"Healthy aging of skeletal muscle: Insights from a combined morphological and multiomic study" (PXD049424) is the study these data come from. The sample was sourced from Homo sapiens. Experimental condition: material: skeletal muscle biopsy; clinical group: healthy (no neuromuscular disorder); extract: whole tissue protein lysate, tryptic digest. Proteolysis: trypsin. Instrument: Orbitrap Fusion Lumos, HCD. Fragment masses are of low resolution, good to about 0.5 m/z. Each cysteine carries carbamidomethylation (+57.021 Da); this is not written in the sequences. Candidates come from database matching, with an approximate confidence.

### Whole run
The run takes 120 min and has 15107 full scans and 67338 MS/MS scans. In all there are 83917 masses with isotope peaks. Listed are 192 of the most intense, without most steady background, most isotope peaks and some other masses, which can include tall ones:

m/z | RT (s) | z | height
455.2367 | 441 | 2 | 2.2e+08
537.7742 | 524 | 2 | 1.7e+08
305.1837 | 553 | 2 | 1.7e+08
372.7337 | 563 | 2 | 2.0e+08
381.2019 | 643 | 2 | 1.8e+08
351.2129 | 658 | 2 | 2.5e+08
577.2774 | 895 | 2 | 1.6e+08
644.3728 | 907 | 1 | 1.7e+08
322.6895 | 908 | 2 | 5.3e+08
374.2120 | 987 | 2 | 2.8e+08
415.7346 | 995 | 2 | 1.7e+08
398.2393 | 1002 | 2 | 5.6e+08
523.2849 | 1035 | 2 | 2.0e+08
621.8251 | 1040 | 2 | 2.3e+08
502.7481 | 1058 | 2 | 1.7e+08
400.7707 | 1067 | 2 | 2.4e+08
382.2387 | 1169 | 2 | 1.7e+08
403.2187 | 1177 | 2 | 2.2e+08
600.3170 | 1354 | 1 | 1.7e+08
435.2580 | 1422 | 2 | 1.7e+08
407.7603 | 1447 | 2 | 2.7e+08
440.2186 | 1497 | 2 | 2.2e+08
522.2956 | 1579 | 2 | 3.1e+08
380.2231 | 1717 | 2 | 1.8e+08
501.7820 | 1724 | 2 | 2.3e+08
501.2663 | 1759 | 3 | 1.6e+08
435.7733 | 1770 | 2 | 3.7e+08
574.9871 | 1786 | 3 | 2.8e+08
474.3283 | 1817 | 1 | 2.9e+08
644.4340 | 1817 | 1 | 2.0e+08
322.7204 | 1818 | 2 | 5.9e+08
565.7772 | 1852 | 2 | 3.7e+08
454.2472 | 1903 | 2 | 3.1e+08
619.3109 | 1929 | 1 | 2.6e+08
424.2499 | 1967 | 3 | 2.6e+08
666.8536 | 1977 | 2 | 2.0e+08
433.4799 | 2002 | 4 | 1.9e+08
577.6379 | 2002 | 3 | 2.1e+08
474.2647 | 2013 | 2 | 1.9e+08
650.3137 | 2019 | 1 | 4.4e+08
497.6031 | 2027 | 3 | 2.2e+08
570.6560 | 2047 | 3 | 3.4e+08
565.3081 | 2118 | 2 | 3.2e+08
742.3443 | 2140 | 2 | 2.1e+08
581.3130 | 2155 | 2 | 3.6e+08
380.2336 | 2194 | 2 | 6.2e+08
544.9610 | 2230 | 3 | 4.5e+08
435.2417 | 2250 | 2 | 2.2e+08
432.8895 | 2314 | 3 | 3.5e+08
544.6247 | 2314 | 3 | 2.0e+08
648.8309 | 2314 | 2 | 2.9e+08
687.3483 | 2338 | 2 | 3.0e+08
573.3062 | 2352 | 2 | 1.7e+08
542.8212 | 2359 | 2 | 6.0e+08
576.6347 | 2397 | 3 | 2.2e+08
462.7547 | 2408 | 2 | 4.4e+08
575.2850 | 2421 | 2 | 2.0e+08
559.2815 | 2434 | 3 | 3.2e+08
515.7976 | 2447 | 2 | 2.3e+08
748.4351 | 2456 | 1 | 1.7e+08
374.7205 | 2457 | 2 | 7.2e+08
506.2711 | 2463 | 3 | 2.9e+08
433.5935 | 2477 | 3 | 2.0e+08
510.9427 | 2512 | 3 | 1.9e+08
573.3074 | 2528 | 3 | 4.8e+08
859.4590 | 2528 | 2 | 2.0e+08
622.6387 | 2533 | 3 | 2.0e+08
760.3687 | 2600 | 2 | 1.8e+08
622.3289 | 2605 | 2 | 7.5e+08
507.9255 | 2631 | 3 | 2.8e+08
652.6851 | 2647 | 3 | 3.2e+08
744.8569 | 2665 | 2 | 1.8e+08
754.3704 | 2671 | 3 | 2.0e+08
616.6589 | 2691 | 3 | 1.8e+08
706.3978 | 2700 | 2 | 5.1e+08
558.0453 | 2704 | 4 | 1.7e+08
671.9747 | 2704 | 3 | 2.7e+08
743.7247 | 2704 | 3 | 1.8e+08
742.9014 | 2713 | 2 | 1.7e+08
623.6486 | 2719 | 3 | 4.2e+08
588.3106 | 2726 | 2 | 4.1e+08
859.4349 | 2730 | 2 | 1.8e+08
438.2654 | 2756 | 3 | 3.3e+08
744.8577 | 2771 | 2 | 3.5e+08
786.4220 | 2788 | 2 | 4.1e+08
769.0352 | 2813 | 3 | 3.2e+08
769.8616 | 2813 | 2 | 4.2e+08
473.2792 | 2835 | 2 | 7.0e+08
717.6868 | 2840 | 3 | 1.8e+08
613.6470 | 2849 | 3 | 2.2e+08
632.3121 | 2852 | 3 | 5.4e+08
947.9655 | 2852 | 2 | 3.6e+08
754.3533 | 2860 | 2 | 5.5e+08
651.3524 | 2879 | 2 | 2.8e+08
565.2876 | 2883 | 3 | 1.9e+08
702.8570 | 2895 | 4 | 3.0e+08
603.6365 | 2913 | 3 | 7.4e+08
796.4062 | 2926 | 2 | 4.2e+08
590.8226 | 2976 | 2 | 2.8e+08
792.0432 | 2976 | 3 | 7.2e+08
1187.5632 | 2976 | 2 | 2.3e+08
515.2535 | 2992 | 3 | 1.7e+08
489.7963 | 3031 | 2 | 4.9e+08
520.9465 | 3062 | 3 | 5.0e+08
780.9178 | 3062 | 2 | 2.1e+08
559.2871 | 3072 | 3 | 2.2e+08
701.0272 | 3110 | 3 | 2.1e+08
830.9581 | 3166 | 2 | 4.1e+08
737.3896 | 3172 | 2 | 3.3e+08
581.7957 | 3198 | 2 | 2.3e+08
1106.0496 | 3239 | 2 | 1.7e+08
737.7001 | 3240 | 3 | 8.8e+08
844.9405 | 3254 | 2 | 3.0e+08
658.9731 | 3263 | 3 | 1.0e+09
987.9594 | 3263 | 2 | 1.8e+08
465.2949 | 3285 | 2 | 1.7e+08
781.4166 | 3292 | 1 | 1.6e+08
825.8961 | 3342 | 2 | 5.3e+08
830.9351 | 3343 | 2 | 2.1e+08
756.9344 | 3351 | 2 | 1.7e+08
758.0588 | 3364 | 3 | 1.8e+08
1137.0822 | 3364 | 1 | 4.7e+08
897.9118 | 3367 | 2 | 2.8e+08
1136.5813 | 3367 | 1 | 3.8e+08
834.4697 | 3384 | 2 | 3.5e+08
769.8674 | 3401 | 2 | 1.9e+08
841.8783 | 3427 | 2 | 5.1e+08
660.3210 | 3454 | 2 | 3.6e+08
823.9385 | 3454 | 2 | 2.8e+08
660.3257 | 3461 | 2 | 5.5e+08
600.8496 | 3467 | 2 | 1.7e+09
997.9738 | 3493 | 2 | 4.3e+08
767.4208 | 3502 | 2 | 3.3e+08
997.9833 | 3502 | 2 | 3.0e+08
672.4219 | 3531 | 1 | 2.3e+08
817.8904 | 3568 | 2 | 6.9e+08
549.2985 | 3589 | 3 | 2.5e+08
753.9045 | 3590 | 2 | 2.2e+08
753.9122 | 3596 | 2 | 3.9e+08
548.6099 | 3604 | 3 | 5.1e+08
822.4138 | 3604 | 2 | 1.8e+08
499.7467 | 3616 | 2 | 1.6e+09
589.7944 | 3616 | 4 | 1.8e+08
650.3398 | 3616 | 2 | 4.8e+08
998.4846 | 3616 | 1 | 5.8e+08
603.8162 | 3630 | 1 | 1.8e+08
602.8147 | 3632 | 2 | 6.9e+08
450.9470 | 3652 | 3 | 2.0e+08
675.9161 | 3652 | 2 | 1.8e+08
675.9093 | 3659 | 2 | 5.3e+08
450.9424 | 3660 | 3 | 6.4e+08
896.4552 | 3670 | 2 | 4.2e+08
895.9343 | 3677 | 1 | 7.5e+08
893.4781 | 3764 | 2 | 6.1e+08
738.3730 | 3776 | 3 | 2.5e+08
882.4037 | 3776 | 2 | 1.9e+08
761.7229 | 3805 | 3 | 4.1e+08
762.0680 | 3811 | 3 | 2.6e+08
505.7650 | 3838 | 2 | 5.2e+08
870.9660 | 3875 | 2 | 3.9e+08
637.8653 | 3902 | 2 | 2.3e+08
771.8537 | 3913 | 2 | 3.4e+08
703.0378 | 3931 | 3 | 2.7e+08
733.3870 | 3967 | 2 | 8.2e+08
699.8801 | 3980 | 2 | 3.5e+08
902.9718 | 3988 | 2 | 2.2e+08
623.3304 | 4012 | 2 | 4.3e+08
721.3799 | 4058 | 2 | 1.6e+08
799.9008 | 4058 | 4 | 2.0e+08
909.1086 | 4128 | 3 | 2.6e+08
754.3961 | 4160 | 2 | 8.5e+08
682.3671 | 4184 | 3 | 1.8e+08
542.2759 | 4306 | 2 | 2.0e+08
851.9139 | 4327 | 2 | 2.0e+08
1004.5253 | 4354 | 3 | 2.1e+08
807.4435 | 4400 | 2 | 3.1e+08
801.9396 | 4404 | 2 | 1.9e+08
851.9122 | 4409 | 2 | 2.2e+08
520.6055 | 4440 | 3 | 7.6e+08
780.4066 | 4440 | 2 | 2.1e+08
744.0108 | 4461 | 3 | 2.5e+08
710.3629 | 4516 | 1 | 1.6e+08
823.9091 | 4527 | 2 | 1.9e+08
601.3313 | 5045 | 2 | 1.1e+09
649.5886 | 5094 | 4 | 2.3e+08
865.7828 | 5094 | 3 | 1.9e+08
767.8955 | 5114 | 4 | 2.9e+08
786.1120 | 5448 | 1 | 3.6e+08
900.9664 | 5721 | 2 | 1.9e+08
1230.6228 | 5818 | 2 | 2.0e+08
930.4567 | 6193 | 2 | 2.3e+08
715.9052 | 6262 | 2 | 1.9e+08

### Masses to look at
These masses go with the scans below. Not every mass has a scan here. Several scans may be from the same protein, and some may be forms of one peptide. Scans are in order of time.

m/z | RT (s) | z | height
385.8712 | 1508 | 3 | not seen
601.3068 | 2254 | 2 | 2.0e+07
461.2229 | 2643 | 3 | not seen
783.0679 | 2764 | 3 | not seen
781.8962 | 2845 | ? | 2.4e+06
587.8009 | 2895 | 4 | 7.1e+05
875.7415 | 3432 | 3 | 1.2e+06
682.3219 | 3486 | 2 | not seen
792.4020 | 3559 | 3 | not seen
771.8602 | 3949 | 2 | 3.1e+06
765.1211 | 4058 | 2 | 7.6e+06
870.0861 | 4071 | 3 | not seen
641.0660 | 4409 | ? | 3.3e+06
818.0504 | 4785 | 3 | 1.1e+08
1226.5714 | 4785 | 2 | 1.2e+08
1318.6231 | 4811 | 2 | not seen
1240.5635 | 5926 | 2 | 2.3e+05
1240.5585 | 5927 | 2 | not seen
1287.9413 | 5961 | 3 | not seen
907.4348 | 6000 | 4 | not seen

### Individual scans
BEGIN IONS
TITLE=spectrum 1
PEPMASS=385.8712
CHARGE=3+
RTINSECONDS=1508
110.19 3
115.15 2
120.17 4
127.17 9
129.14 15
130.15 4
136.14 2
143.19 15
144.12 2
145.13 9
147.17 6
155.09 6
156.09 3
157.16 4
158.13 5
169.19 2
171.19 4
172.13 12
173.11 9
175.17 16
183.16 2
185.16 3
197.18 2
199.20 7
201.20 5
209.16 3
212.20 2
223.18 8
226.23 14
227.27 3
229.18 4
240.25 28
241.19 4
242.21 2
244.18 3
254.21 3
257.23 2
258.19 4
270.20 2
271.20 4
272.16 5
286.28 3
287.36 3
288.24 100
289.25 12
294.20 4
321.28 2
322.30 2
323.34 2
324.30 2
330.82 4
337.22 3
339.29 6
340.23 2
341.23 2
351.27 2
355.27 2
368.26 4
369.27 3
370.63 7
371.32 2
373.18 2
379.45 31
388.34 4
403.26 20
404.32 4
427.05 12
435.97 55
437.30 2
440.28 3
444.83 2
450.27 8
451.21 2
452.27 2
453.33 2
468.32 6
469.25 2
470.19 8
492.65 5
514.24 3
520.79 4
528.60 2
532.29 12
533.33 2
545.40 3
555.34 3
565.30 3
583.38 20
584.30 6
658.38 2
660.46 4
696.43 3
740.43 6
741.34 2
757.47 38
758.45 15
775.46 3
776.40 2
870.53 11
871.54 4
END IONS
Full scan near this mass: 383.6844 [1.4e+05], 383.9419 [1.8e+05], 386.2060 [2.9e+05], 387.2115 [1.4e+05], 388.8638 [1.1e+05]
Peak assignments: none made
Rank 1: no reliable match

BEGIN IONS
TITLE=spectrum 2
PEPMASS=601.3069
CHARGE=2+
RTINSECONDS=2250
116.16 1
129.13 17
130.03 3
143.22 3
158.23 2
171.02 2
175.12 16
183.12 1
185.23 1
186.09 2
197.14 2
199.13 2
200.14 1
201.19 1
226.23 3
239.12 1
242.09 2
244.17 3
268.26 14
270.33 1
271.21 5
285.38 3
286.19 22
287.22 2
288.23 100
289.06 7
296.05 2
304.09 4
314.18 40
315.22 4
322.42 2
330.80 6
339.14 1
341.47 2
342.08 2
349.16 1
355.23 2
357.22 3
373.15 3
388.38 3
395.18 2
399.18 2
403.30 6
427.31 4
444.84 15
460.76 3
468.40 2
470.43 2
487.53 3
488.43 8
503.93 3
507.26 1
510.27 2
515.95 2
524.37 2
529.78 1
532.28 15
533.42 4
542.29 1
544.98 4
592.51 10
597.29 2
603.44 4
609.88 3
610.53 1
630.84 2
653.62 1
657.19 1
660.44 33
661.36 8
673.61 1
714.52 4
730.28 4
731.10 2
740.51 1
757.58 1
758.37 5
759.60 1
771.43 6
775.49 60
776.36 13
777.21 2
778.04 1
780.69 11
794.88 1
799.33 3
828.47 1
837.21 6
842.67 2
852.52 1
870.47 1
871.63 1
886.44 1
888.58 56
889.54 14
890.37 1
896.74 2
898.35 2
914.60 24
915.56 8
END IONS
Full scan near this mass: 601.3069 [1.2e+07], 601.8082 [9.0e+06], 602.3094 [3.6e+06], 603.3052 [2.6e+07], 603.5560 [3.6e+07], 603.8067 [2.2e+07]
Peak assignments:
175.12 y1 +R
288.23 y2 +L
403.30 y3 +D
532.28 y4 +E
660.44 y5 +K
330.80 y5^2
775.49 y6 +D
888.58 y7 +I
444.84 y7^2
314.18 b3 +[Formyl]-DGI
427.31 b4 +I
914.60 b8
158.23 y1-NH3
271.21 y2-NH3
286.19 a3
771.43 a7
592.51 precursor-H2O^2
533.42 y4 isotope
661.36 y5 isotope
776.36 y6 isotope
889.54 y7 isotope
915.56 b8 isotope
Rank 1: [Formyl]-DGIIDKEDLR
Confidence: high
Protein: Myosin regulatory light chain 11 (MYL11, Q96A32)

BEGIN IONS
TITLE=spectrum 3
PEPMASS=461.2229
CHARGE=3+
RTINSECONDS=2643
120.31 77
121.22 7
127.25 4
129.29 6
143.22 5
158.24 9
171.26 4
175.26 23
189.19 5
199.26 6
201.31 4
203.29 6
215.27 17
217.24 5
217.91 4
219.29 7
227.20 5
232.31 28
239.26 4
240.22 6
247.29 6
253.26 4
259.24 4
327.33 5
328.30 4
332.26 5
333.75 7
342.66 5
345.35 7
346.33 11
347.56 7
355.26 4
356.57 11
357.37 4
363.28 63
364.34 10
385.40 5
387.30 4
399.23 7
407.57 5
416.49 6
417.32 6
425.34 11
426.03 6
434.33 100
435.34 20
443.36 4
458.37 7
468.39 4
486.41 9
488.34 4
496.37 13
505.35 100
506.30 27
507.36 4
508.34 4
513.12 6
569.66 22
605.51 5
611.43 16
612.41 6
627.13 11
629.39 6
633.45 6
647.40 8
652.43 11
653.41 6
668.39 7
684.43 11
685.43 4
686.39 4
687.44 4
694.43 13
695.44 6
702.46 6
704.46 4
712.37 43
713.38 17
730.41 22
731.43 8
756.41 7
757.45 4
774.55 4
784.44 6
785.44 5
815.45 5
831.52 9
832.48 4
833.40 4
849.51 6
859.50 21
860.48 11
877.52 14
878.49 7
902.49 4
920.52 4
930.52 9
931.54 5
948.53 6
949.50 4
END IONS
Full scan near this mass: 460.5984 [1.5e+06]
Peak assignments:
175.26 y1 +R
232.31 y2 +G
363.28 y3 +M
434.33 y4 +A
505.35 y5 +A
652.43 y6 +F
569.66 y10^2
627.13 y11^2 +D
629.39 b5
730.41 b6 +T
877.52 b7 +F
948.53 b8 +A
158.24 y1-NH3
215.27 y2-NH3
346.33 y3-NH3
417.32 y4-NH3
488.34 y5-NH3
227.20 b2-H2O
496.37 b4-H2O
611.43 b5-H2O
712.37 b6-H2O
859.50 b7-H2O
930.52 b8-H2O
486.41 a4
120.31 immonium F
364.34 y3 isotope
435.34 y4 isotope
506.30 y5 isotope
653.41 y6 isotope
713.38 b6-H2O isotope
731.43 b6 isotope
860.48 b7-H2O isotope
878.49 b7 isotope
949.50 b8 isotope
Rank 1: EDLRDTFAAMGR
Confidence: very high
Protein: Myosin regulatory light chain 11 (MYL11, Q96A32)

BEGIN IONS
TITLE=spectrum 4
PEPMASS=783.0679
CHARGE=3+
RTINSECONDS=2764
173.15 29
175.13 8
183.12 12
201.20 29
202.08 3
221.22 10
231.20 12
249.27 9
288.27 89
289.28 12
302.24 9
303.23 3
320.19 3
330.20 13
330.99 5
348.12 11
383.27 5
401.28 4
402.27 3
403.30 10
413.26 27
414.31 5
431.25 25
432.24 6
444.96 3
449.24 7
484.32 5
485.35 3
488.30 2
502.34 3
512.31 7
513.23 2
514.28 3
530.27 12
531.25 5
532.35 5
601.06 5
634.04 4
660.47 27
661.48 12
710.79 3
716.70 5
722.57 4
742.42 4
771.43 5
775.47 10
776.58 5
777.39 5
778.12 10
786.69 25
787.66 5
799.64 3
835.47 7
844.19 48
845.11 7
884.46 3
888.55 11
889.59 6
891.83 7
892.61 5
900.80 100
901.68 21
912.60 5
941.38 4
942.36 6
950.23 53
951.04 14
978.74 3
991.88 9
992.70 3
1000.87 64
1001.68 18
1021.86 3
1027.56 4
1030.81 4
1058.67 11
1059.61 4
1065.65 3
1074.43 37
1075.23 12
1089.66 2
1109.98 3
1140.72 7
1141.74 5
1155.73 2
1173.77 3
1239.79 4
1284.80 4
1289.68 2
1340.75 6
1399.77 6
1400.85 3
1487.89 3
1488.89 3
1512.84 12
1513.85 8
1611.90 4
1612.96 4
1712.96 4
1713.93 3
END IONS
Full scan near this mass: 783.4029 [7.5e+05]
Compared with scan 2, the neutral mass is about 1145.58 Da heavier. The peaks in common include that scan's y1, y2, y3, y4, y5, y6, y7 and y7^2.
Peak assignments:
175.13 y1 +R
288.27 y2 +L
403.30 y3 +D
532.35 y4 +E
660.47 y5 +K
775.47 y6 +D
888.55 y7 +I
444.96 y7^2
1001.68 y8 +I
1058.67 y9 +G
1173.77 y10 +D
722.57 y12^2 +NR
786.69 y13^2 +Q
844.19 y14^2 +D
900.80 y15^2 +I
950.23 y16^2 +V
1000.87 y17^2 +T
1074.43 y18^2 +F
201.20 b2 +EA
348.12 b3 +F
449.24 b4 +T
1289.68 b11
1030.81 b18^2
514.28 y4-H2O
1155.73 y10-H2O
183.12 b2-H2O
330.20 b3-H2O
431.25 b4-H2O
173.15 a2
320.19 a3
530.27 b5-H2O or y9^2
778.12 b14-H2O^2 or y13-NH3^2
432.24 b4-H2O isotope
889.59 y7 isotope
1059.61 y9 isotope
Rank 1: EAFTVIDQNRDGIIDKEDLR
Confidence: very high
Protein: Myosin regulatory light chain 11 (MYL11, Q96A32)

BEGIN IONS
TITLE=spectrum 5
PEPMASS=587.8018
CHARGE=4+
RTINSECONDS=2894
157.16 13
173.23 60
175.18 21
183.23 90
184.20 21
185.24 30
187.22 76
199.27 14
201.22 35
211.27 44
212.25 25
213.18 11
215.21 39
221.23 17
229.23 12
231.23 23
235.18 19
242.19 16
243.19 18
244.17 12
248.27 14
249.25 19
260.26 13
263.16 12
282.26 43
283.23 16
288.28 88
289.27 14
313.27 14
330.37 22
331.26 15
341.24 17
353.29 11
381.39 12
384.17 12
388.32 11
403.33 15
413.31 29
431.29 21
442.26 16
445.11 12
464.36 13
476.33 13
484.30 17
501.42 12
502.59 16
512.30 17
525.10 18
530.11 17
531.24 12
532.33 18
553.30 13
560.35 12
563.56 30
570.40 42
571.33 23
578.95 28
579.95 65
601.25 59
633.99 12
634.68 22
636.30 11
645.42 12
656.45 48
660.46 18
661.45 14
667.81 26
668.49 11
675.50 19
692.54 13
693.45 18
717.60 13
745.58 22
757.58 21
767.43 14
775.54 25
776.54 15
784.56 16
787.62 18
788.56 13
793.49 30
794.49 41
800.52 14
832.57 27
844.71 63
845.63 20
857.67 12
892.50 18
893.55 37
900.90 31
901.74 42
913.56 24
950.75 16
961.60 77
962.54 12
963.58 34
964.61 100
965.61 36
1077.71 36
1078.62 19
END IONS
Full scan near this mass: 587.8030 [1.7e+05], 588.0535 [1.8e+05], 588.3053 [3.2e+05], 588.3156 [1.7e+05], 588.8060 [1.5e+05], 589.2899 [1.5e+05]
Peak assignments:
175.18 y1 +R
288.28 y2 +L
403.33 y3 +D
532.33 y4 +E
660.46 y5 +K
775.54 y6 +D
900.90 y15^2
601.25 y15^3
950.75 y16^2 +V
201.22 b2 +EA
787.62 b14^2
964.61 b17-H2O^2
173.23 a2
844.71 y14^2 or b15^2
776.54 y6 isotope
Rank 1: EAFTVIDQN[Deamidated]RDGIIDKEDLR
Confidence: very low
Next best: EAFTVIDQ[Deamidated]NRDGIIDKEDLR (very low); EAFTVIDQNR[Deamidated]DGIIDKEDLR (very low); EAFTVIDQNRDGIIDKEDLR isolated at M+1 (very low)
Protein: Myosin regulatory light chain 11 (MYL11, Q96A32)

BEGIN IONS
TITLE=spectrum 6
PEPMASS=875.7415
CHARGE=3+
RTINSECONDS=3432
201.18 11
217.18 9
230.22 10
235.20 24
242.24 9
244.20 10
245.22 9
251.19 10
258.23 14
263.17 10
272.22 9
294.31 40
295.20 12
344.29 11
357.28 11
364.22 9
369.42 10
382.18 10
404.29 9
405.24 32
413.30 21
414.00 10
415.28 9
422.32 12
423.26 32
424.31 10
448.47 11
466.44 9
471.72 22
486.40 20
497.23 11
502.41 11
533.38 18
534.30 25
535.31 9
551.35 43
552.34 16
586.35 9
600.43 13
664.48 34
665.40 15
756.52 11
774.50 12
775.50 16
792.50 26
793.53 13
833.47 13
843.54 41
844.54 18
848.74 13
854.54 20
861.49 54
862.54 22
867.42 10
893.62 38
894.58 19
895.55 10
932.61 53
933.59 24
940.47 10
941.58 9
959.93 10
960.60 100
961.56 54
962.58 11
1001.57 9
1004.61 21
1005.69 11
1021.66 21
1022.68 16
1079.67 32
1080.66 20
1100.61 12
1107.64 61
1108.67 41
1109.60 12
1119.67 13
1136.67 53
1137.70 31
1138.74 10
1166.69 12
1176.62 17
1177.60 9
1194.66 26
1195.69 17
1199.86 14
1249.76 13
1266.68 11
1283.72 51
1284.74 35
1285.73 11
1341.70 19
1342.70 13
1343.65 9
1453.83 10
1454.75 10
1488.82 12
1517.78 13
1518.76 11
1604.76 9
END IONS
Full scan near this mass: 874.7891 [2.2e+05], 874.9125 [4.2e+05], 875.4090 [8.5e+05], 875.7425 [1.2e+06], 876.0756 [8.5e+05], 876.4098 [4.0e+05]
Peak assignments:
294.31 y2 +FK
423.26 y3 +E
551.35 y4 +Q
664.48 y5 +I
792.50 y6 +Q
893.62 y7 +T
1284.74 y10 +FDQ[Deamidated]
258.23 b2 +RT
357.28 b3 +V
486.40 b4 +E
272.22 b5^2 +G
600.43 b6 +G
344.29 b7^2 +S
774.50 b8 +S
861.49 b9 +S
960.60 b10 +V
1107.64 b11 +F
1194.66 b12 +S
1341.70 b13 +M[Oxidation]
1488.82 b14 +F
1166.69 b21^2
533.38 y4-H2O
534.30 y4-NH3
775.50 y6-NH3
1119.67 y9-H2O
1266.68 y10-H2O
843.54 b9-H2O
230.22 a2
932.61 a10
833.47 y13^2 or a9
1004.61 y8-H2O or y17-H2O^2
424.31 y3 isotope
535.31 y4-NH3 isotope
552.34 y4 isotope
665.40 y5 isotope
793.53 y6 isotope
844.54 b9-H2O isotope
862.54 b9 isotope
894.58 y7 isotope
961.56 b10 isotope
1108.67 b11 isotope
1195.69 b12 isotope
1285.73 y10 isotope
1342.70 b13 isotope
Rank 1: RTVEGGSSSVFSM[Oxidation]FDQ[Deamidated]TQIQEFK
Confidence: low
Next best: RTVEGGSSSVFSM[Oxidation]FDQTQ[Deamidated]IQEFK (very low); RTVEGGSSSVFSM[Oxidation]FDQTQIQEFK isolated at M+1 (very low); RTVEGGSSSVFSM[Oxidation]FDQTQIQ[Deamidated]EFK (very low)
Protein: Myosin regulatory light chain 11 (MYL11, Q96A32)

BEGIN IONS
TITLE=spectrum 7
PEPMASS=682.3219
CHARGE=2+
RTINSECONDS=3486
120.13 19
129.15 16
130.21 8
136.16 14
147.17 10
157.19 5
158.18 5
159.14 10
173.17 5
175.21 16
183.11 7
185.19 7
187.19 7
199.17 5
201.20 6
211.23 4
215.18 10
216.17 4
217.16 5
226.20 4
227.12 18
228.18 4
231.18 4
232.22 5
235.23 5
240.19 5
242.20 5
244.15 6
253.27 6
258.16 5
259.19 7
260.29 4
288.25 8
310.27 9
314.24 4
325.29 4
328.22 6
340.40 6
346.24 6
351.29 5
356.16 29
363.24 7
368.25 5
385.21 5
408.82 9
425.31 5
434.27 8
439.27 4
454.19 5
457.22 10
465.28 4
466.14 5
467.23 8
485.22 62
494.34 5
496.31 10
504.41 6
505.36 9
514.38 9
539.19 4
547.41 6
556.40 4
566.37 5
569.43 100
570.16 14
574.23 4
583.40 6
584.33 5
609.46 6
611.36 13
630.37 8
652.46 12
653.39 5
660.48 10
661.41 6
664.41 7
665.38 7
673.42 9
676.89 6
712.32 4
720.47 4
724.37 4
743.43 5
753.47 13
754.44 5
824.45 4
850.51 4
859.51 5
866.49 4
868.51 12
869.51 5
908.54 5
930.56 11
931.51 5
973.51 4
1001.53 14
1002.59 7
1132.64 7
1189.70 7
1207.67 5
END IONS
Compared with scan 3, this peptide measures about 18.02 Da lighter. Recurring here: that scan's y1, y2, y3, y4, y5, y6 and y10^2. Shifted by that mass: scan 3's b5 to 611.36, b6 to 712.32, b7 to 859.51, b8 to 930.56.
Peak assignments:
175.21 y1 +R
232.22 y2 +G
363.24 y3 +M
434.27 y4 +A
505.36 y5 +A
652.46 y6 +F
753.47 y7 +T
868.51 y8 +D
569.43 y10^2 +LR
227.12 b2 +ED[Dehydrated]
496.31 b4 +LR
611.36 b5 +D
712.32 b6 +T
859.51 b7 +F
930.56 b8 +A
1001.53 b9 +A
1132.64 b10 +M
1189.70 b11 +G
157.19 y1-H2O
158.18 y1-NH3
215.18 y2-NH3
346.24 y3-NH3
850.51 y8-H2O
199.17 a2
583.40 a5
973.51 a9
673.42 precursor-H2O^2
120.13 immonium F
653.39 y6 isotope
754.44 y7 isotope
869.51 y8 isotope
931.51 b8 isotope
1002.59 b9 isotope
Rank 1: ED[Dehydrated]LRDTFAAMGR
Confidence: moderate
Next best: E[Dehydrated]DLRDTFAAMGR (very low)
The doubt is over which residue is modified.
Protein: Myosin regulatory light chain 11 (MYL11, Q96A32)

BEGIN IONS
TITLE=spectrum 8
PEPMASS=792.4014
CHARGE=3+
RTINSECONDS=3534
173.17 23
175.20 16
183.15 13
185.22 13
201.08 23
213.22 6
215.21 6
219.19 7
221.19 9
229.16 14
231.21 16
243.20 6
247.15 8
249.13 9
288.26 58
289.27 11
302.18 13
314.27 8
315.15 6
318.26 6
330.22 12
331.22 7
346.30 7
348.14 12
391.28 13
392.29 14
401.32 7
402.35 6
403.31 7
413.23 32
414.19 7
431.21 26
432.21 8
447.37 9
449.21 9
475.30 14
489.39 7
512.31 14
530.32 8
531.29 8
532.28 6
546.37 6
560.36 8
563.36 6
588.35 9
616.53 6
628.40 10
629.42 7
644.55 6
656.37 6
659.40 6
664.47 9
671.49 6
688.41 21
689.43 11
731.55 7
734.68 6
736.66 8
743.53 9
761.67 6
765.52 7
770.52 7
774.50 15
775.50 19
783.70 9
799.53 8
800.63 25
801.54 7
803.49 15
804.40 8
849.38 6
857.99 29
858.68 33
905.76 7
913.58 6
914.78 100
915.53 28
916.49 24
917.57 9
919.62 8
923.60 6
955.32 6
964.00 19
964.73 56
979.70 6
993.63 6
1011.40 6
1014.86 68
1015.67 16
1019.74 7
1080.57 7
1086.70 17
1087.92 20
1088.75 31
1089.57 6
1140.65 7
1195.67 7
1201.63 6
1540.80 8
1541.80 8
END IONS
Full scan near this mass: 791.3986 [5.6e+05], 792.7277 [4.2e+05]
Compared with scan 4, the neutral mass is about 28.00 Da heavier. The peaks in common include scan 4's b2, b3, b4, y1, y2 and y3. Moved by the same mass: scan 4's y5 to 688.41, y6 to 803.49, y7 to 916.49, y9 to 1086.70, y10 to 1201.63.
Peak assignments:
175.20 y1 +R
288.26 y2 +L
403.31 y3 +D
688.41 y5 +K[Formyl]E
803.49 y6 +D
916.49 y7 +I
1086.70 y9 +GI
1201.63 y10 +D
736.66 y12^2 +NR
800.63 y13^2 +Q
857.99 y14^2 +D
914.78 y15^2 +I
964.00 y16^2 +V
1014.86 y17^2 +T
1087.92 y18^2 +F
201.08 b2 +EA
348.14 b3 +F
449.21 b4 +T
183.15 b2-H2O
330.22 b3-H2O
431.21 b4-H2O
530.32 b5-H2O
913.58 b16-H2O^2
173.17 a2
432.21 b4-H2O isotope
689.43 y5 isotope
804.40 y6 isotope
917.57 y7 isotope
Rank 1: EAFTVIDQNRDGIIDK[Formyl]EDLR
Confidence: high
Protein: Myosin regulatory light chain 11 (MYL11, Q96A32)

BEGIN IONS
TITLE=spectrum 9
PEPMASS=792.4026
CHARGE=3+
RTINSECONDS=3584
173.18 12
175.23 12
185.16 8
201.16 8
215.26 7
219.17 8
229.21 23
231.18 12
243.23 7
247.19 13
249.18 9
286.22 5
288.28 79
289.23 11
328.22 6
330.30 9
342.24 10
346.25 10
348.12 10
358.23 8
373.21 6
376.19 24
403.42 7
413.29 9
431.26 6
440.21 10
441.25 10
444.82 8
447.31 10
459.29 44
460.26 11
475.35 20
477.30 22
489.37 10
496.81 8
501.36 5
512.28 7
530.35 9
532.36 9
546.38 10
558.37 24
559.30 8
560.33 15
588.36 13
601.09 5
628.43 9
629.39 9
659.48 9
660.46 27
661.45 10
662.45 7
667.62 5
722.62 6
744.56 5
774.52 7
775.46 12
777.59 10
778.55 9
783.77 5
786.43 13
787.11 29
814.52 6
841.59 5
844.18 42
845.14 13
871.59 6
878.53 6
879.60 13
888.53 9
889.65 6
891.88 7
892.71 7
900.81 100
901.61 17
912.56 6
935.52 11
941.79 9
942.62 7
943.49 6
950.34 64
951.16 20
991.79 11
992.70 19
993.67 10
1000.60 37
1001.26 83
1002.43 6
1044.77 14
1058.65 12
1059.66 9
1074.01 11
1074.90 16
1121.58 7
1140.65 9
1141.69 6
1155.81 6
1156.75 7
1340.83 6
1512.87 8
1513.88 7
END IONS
The same precursor as scan 8. A modification may sit on another residue here, which would move the fragments between the two sites. Shared peaks include scan 8's y1, y2 and y3.
Peak assignments:
175.23 y1 +R
288.28 y2 +L
403.42 y3 +D
532.36 y4 +E
660.46 y5 +K
775.46 y6 +D
888.53 y7 +I
444.82 y7^2
501.36 y8^2 +I
1058.65 y9 +G
722.62 y12^2 +NRD
844.18 y14^2 +DQ
900.81 y15^2 +I
950.34 y16^2 +V
1000.60 y17^2 +T
1074.01 y18^2 +F
229.21 b2 +[Formyl]-EA
376.19 b3 +F
477.30 b4 +T
659.48 b11^2
744.56 b13^2 +GI
1044.77 b18^2
871.59 y7-NH3
777.59 y13-H2O^2
991.79 y17-H2O^2
358.23 b3-H2O
459.29 b4-H2O
558.37 b5-H2O
201.16 a2
460.26 b4-H2O isotope
559.30 b5-H2O isotope
661.45 y5 isotope
889.65 y7 isotope
1059.66 y9 isotope
Rank 1: [Formyl]-EAFTVIDQNRDGIIDKEDLR
Confidence: moderate
Protein: Myosin regulatory light chain 11 (MYL11, Q96A32), if the peptide is right

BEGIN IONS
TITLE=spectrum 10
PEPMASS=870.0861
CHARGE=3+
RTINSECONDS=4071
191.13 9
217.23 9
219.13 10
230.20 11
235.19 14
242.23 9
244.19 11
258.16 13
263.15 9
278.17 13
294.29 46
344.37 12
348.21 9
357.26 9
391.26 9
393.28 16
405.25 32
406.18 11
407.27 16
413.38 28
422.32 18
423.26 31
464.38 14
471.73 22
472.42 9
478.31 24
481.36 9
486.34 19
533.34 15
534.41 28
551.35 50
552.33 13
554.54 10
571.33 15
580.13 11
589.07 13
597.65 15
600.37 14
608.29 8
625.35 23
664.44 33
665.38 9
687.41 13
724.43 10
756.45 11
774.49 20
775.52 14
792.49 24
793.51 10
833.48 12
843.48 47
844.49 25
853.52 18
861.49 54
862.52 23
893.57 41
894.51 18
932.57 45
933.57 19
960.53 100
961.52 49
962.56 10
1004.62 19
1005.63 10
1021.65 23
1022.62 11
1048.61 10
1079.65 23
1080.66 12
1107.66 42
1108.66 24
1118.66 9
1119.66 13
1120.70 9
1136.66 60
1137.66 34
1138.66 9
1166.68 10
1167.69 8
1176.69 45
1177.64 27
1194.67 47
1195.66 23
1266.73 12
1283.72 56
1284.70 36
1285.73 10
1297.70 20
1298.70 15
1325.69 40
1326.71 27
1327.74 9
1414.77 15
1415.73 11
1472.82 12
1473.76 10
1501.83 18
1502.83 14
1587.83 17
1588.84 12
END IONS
Peak assignments:
294.29 y2 +FK
423.26 y3 +E
551.35 y4 +Q
664.44 y5 +I
792.49 y6 +Q
893.57 y7 +T
1021.65 y8 +Q
1136.66 y9 +D
1283.72 y10 +F
1414.77 y11 +M
1501.83 y12 +S
258.16 b2 +RT
357.26 b3 +V
486.34 b4 +E
600.37 b6 +GG
687.41 b7 +S
344.37 b7^2
774.49 b8 +S
861.49 b9 +S
960.53 b10 +V
1107.66 b11 +F
554.54 b11^2
1194.67 b12 +S
1325.69 b13 +M
1472.82 b14 +F
1587.83 b15 +D
405.25 y3-H2O
533.34 y4-H2O
1004.62 y8-NH3
1118.66 y9-H2O
1119.66 y9-NH3
756.45 b8-H2O
843.48 b9-H2O
589.07 b12-H2O^2
230.20 a2
833.48 a9
932.57 a10
406.18 y3-H2O isotope
552.33 y4 isotope
665.38 y5 isotope
793.51 y6 isotope
862.52 b9 isotope
894.51 y7 isotope
1005.63 y8-NH3 isotope
1022.62 y8 isotope
1108.66 b11 isotope
1120.70 y9-NH3 isotope
1137.66 y9 isotope
1195.66 b12 isotope
1284.70 y10 isotope
1326.71 b13 isotope
1415.73 y11 isotope
1473.76 b14 isotope
1502.83 y12 isotope
1588.84 b15 isotope
Rank 1: RTVEGGSSSVFSMFDQTQIQEFK
Confidence: very high
Protein: Myosin regulatory light chain 11 (MYL11, Q96A32)

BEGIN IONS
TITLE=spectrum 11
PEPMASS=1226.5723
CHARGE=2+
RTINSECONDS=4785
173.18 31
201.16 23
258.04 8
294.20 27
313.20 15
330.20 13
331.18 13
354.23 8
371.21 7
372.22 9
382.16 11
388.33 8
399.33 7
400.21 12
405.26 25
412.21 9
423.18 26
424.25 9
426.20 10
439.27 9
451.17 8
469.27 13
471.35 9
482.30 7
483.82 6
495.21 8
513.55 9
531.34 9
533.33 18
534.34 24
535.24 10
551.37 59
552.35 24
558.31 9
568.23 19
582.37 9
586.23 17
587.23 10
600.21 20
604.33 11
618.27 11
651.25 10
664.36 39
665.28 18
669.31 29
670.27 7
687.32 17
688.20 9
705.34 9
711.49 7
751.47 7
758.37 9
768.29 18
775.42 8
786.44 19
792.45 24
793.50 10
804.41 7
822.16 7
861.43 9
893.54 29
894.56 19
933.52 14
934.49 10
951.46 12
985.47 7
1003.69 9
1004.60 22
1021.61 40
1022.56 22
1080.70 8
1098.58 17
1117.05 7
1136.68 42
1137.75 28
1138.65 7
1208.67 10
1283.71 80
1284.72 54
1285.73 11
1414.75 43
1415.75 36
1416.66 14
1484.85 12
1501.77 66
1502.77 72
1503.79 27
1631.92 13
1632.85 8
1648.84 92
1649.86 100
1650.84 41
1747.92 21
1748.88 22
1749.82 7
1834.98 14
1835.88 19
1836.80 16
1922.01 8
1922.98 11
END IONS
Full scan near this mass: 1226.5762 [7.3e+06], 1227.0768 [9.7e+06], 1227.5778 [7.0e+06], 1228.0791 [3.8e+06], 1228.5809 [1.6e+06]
Against scan 10, the neutral mass is about 156.11 Da lighter. Recurring here: scan 10's y5, y6, y7, y8, y9, y10, y11 and y12. Moved by the same mass: that scan's b3 to 201.16 (b2 here), b4 to 330.20 (b3 here), b7 to 531.34 (b6 here), b8 to 618.27 (b7 here), b9 to 705.34 (b8 here).
Peak assignments:
294.20 y2 +FK
423.18 y3 +E
551.37 y4 +Q
664.36 y5 +I
792.45 y6 +Q
893.54 y7 +T
1021.61 y8 +Q
1136.68 y9 +D
1283.71 y10 +F
1414.75 y11 +M
1501.77 y12 +S
751.47 y12^2
1648.84 y13 +F
1747.92 y14 +V
1834.98 y15 +S
1922.01 y16 +S
201.16 b2 +TV
330.20 b3 +E
531.34 b6 +GGS
618.27 b7 +S
705.34 b8 +S
804.41 b9 +V
951.46 b10 +F
405.26 y3-H2O
533.33 y4-H2O
534.34 y4-NH3
775.42 y6-NH3
1004.60 y8-NH3
426.20 b5-H2O
687.32 b8-H2O
786.44 b9-H2O
933.52 b10-H2O
173.18 a2
424.25 y3 isotope
535.24 y4-NH3 isotope
552.35 y4 isotope
665.28 y5 isotope
688.20 b8-H2O isotope
793.50 y6 isotope
894.56 y7 isotope
934.49 b10-H2O isotope
1022.56 y8 isotope
1137.75 y9 isotope
1284.72 y10 isotope
1415.75 y11 isotope
1502.77 y12 isotope
1649.86 y13 isotope
1748.88 y14 isotope
1922.98 y16 isotope
Rank 1: TVEGGSSSVFSMFDQTQIQEFK
Confidence: very high
Protein: Myosin regulatory light chain 11 (MYL11, Q96A32)

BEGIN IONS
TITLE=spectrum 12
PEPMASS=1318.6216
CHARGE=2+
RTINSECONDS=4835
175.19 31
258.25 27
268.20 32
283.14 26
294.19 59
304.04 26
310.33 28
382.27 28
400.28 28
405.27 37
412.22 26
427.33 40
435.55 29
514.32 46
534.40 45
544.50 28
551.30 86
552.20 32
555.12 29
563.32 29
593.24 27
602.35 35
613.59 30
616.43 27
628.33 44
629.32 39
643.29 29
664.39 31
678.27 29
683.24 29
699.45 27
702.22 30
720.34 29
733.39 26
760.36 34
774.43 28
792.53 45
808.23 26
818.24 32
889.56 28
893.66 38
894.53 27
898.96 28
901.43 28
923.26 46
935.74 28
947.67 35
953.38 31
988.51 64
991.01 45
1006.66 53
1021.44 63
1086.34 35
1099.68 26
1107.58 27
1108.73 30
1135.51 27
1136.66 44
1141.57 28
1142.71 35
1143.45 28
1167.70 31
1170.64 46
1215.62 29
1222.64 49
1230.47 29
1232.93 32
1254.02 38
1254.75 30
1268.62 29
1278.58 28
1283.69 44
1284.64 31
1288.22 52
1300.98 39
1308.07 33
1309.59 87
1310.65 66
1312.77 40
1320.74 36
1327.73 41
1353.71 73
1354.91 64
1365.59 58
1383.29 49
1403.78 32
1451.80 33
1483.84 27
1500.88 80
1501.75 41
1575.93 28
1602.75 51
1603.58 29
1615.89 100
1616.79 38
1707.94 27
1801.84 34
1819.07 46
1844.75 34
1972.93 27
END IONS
Peak assignments:
294.19 y2 +FK
551.30 y4 +QE
664.39 y5 +I
792.53 y6 +Q
893.66 y7 +T
1021.44 y8 +Q
1136.66 y9 +D
1283.69 y10 +F
1501.75 y12 +SM
514.32 b4
628.33 b6 +GG
889.56 b9 +SSS
988.51 b10 +V
1135.51 b11 +F
1222.64 b12 +S
1353.71 b13 +M
1500.88 b14 +F
1615.89 b15 +D
1844.75 b17 +QT
1972.93 b18 +Q
268.20 b2-H2O
258.25 a2
774.43 a8 or y6-H2O
1107.58 a11 or b20^2
1483.84 y12-H2O or b14-NH3
1309.59 precursor-H2O^2
552.20 y4 isotope
894.53 y7 isotope
1284.64 y10 isotope
1616.79 b15 isotope
Rank 1: [Formyl]-RTVEGGSSSVFSMFDQTQIQEFK
Confidence: very low
Next best: RT[Formyl]VEGGSSSVFSMFDQTQIQEFK (very low)
The doubt is over which residue is modified.
Protein: Myosin regulatory light chain 11 (MYL11, Q96A32), if the peptide is right

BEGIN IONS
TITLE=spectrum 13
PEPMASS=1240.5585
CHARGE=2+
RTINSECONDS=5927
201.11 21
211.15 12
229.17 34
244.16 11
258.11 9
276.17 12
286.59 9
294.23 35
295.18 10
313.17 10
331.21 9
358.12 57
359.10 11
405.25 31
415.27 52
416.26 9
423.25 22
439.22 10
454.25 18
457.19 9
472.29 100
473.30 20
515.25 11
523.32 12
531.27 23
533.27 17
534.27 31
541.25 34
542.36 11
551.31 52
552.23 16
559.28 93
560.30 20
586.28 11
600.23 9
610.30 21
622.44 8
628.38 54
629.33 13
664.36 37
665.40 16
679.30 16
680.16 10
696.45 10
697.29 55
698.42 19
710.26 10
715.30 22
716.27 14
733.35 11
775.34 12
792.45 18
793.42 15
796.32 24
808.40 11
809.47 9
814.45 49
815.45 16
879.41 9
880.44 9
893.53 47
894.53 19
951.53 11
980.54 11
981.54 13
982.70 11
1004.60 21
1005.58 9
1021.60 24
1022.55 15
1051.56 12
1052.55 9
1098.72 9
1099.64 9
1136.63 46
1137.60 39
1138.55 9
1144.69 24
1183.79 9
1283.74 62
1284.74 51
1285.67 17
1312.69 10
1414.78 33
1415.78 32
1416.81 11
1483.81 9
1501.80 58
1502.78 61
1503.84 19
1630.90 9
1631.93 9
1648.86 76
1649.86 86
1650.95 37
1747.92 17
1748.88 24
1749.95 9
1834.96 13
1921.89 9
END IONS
Compared with scan 11, the neutral mass is about 27.97 Da heavier. The peaks in common include that scan's y9, y10, y11, y12, y13, y14, y15 and y16. Moved by the same mass: scan 11's b2 to 229.17, b3 to 358.12, b6 to 559.28, b8 to 733.35.
Peak assignments:
294.23 y2 +FK
423.25 y3 +E
551.31 y4 +Q
664.36 y5 +I
792.45 y6 +Q
893.53 y7 +T
1021.60 y8 +Q
1136.63 y9 +D
1283.74 y10 +F
1414.78 y11 +M
1501.80 y12 +S
1648.86 y13 +F
1747.92 y14 +V
1834.96 y15 +S
1921.89 y16 +S
229.17 b2 +[Formyl]-TV
358.12 b3 +E
415.27 b4 +G
472.29 b5 +G
559.28 b6 +S
733.35 b8 +SS
276.17 y2-H2O
405.25 y3-H2O
1004.60 y8-NH3
211.15 b2-H2O
454.25 b5-H2O
541.25 b6-H2O
628.38 b7-H2O
715.30 b8-H2O
814.45 b9-H2O
201.11 a2
531.27 a6
951.53 a10
359.10 b3 isotope
416.26 b4 isotope
473.30 b5 isotope
542.36 b6-H2O isotope
552.23 y4 isotope
560.30 b6 isotope
629.33 b7-H2O isotope
665.40 y5 isotope
815.45 b9-H2O isotope
894.53 y7 isotope
1005.58 y8-NH3 isotope
1022.55 y8 isotope
1137.60 y9 isotope
1284.74 y10 isotope
1415.78 y11 isotope
1502.78 y12 isotope
1649.86 y13 isotope
Rank 1: [Formyl]-TVEGGSSSVFSMFDQTQIQEFK
Confidence: high
Protein: Myosin regulatory light chain 11 (MYL11, Q96A32)

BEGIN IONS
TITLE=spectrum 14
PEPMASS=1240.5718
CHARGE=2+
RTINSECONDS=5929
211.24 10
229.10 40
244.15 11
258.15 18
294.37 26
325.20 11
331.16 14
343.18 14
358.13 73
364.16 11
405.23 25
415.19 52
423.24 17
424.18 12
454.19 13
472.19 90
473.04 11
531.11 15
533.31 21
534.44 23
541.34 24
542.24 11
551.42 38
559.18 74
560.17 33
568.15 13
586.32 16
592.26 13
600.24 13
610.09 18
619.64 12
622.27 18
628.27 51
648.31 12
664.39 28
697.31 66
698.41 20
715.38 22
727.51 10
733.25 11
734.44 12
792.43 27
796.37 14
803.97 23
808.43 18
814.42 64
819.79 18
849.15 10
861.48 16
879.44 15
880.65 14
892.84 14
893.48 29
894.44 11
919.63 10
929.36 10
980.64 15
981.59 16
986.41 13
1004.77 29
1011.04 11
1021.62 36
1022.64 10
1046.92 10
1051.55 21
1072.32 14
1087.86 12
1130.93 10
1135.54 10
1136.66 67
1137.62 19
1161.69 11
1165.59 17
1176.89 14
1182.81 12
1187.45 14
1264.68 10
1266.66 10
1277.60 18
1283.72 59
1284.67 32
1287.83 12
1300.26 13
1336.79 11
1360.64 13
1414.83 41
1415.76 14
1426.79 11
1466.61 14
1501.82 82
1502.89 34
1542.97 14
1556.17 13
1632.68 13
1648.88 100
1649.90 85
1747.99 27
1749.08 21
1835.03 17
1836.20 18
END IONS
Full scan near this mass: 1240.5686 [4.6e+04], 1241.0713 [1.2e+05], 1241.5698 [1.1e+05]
The same precursor as scan 13 and at about the same time. Recurring here: that scan's y8, y9, y10, y11, y12, y13, y14 and y15.
Peak assignments:
294.37 y2 +FK
423.24 y3 +E
551.42 y4 +Q
664.39 y5 +I
792.43 y6 +Q
893.48 y7 +T
1021.62 y8 +Q
1136.66 y9 +D
1283.72 y10 +F
1414.83 y11 +M
1501.82 y12 +S
1648.88 y13 +F
1747.99 y14 +V
1835.03 y15 +S
229.10 b2 +[Formyl]-TV
358.13 b3 +E
415.19 b4 +G
472.19 b5 +G
559.18 b6 +S
733.25 b8 +SS
405.23 y3-H2O
533.31 y4-H2O
534.44 y4-NH3
1266.66 y10-NH3
211.24 b2-H2O
454.19 b5-H2O
541.34 b6-H2O
628.27 b7-H2O
715.38 b8-H2O
814.42 b9-H2O
473.04 b5 isotope
542.24 b6-H2O isotope
560.17 b6 isotope
894.44 y7 isotope
1022.64 y8 isotope
1137.62 y9 isotope
1284.67 y10 isotope
1415.76 y11 isotope
1502.89 y12 isotope
1649.90 y13 isotope
1749.08 y14 isotope
1836.20 y15 isotope
Rank 1: [Formyl]-TVEGGSSSVFSMFDQTQIQEFK
Confidence: high
Protein: Myosin regulatory light chain 11 (MYL11, Q96A32)

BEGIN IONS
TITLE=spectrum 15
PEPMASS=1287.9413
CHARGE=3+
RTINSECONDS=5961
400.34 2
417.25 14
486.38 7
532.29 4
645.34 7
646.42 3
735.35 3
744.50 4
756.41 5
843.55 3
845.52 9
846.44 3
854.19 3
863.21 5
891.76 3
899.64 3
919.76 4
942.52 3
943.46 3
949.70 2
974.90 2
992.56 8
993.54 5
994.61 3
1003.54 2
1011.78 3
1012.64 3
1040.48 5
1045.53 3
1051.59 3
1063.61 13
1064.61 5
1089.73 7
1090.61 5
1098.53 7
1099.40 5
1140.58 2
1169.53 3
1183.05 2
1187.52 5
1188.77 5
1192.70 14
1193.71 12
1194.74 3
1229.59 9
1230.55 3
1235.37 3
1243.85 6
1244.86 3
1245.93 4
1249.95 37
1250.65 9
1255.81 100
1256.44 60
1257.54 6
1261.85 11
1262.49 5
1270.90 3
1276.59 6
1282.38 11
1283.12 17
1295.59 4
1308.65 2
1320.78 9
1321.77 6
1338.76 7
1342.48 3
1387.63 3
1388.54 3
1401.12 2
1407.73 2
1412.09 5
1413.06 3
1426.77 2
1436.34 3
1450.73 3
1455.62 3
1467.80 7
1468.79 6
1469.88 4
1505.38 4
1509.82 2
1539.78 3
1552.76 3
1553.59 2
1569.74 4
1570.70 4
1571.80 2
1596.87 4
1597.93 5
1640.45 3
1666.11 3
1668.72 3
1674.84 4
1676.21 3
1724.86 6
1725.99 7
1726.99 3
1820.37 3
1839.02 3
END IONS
Peak assignments:
417.25 y3 +QNR
532.29 y4 +D
645.34 y5 +I
744.50 y6 +V
845.52 y7 +T
992.56 y8 +F
1063.61 y9 +A
1192.70 y10 +E
1320.78 y11 +K
1467.80 y12 +F
1596.87 y13 +E
1724.86 y14 +Q
1229.59 y20^2
486.38 b4
1040.48 b10
1187.52 b11 +F
1552.76 b14 +SMF
1450.73 y12-NH3
756.41 b8-H3PO4
942.52 b10-H3PO4
1256.44 b12-H2O
1387.63 b13-H2O
1569.74 b15-H3PO4
1282.38 precursor-H2O^3
646.42 y5 isotope
846.44 y7 isotope
993.54 y8 isotope
1064.61 y9 isotope
1193.71 y10 isotope
1321.77 y11 isotope
1388.54 b13-H2O isotope
1468.79 y12 isotope
1553.59 b14 isotope
1570.70 b15-H3PO4 isotope
1597.93 y13 isotope
1725.99 y14 isotope
Rank 1: RTVEGGSS[Phospho]SVFSMFDQTQIQEFKEAFTVIDQNR
Confidence: low
Next best: RTVEGGS[Phospho]SSVFSMFDQTQIQEFKEAFTVIDQNR (very low); RTVEGGSSS[Phospho]VFSMFDQTQIQEFKEAFTVIDQNR (very low)
The doubt is over which residue is modified.
Protein: Myosin regulatory light chain 11 (MYL11, Q96A32)

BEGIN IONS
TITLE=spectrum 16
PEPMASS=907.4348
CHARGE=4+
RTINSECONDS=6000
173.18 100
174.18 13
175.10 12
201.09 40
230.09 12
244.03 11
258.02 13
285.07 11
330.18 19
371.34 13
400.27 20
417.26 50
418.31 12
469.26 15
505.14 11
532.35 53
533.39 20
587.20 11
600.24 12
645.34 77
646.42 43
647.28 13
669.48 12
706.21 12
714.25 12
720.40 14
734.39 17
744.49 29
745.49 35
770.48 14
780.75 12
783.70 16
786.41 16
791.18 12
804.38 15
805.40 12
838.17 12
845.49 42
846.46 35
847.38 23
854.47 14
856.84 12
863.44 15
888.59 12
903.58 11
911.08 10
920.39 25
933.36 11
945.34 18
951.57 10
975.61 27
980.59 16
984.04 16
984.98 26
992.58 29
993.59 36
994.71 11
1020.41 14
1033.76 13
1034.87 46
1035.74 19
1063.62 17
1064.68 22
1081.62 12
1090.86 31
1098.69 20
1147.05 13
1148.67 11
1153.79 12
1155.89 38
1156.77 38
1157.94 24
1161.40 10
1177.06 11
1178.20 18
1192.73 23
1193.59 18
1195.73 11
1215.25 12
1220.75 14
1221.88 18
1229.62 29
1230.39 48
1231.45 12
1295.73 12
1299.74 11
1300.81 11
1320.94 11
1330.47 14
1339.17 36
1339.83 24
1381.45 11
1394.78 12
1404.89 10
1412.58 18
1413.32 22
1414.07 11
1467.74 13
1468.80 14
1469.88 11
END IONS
Against scan 11, this peptide measures about 1174.58 Da heavier. Recurring here: scan 11's b2, b3 and b9.
Peak assignments:
417.26 y3 +QNR
532.35 y4 +D
645.34 y5 +I
744.49 y6 +V
845.49 y7 +T
992.58 y8 +F
1063.62 y9 +A
1192.73 y10 +E
1467.74 y12 +FK
734.39 y12^2
984.04 y16^2
1034.87 y17^2 +T
1098.69 y18^2 +Q
1155.89 y19^2 +D
1229.62 y20^2 +F
201.09 b2 +TV
330.18 b3 +E
804.38 b9
400.27 y3-NH3
786.41 b9-H2O
173.18 a2
951.57 b10 or b18^2
418.31 y3 isotope
533.39 y4 isotope
646.42 y5 isotope
1193.59 y10 isotope
1468.80 y12 isotope
Rank 1: TVEGGSSSVFSMFDQTQIQ[Deamidated]EFKEAFTVIDQNR
Confidence: high
Protein: Myosin regulatory light chain 11 (MYL11, Q96A32)

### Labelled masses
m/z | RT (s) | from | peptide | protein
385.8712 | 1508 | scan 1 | unassigned | -
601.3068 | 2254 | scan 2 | [Formyl]-DGIIDKEDLR | MYL11
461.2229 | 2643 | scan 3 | EDLRDTFAAMGR | MYL11
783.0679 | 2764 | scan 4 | EAFTVIDQNRDGIIDKEDLR | MYL11
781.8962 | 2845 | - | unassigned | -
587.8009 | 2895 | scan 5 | EAFTVIDQN[Deamidated]RDGIIDKEDLR (modification uncertain) | MYL11
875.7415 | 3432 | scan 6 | RTVEGGSSSVFSM[Oxidation]FDQ[Deamidated]TQIQEFK (modification uncertain) | MYL11
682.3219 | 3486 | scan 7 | ED[Dehydrated]LRDTFAAMGR (site uncertain) | MYL11
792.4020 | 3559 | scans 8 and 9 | EAFTVIDQNRDGIIDK[Formyl]EDLR | MYL11
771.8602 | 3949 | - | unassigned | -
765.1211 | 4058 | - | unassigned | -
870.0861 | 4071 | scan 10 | RTVEGGSSSVFSMFDQTQIQEFK | MYL11
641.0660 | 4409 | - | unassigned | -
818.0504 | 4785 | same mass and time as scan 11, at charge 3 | TVEGGSSSVFSMFDQTQIQEFK | MYL11
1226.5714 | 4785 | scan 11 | TVEGGSSSVFSMFDQTQIQEFK | MYL11
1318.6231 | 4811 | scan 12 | [Formyl]-RTVEGGSSSVFSMFDQTQIQEFK (only a guess) | MYL11, if the peptide is right
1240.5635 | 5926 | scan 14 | [Formyl]-TVEGGSSSVFSMFDQTQIQEFK | MYL11
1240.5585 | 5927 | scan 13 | [Formyl]-TVEGGSSSVFSMFDQTQIQEFK | MYL11
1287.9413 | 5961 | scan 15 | RTVEGGSS[Phospho]SVFSMFDQTQIQEFKEAFTVIDQNR (site uncertain) | MYL11
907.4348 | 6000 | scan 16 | TVEGGSSSVFSMFDQTQIQ[Deamidated]EFKEAFTVIDQNR | MYL11

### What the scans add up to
- Scans 2, 3, 4, 5, 6, 7, 8, 10, 11, 13, 14, 15 and 16: 7 peptides of Myosin regulatory light chain 11 (MYL11, Q96A32). These scans cover residues 9-59 of its 169 residues. Scans 9 and 12 may belong here too.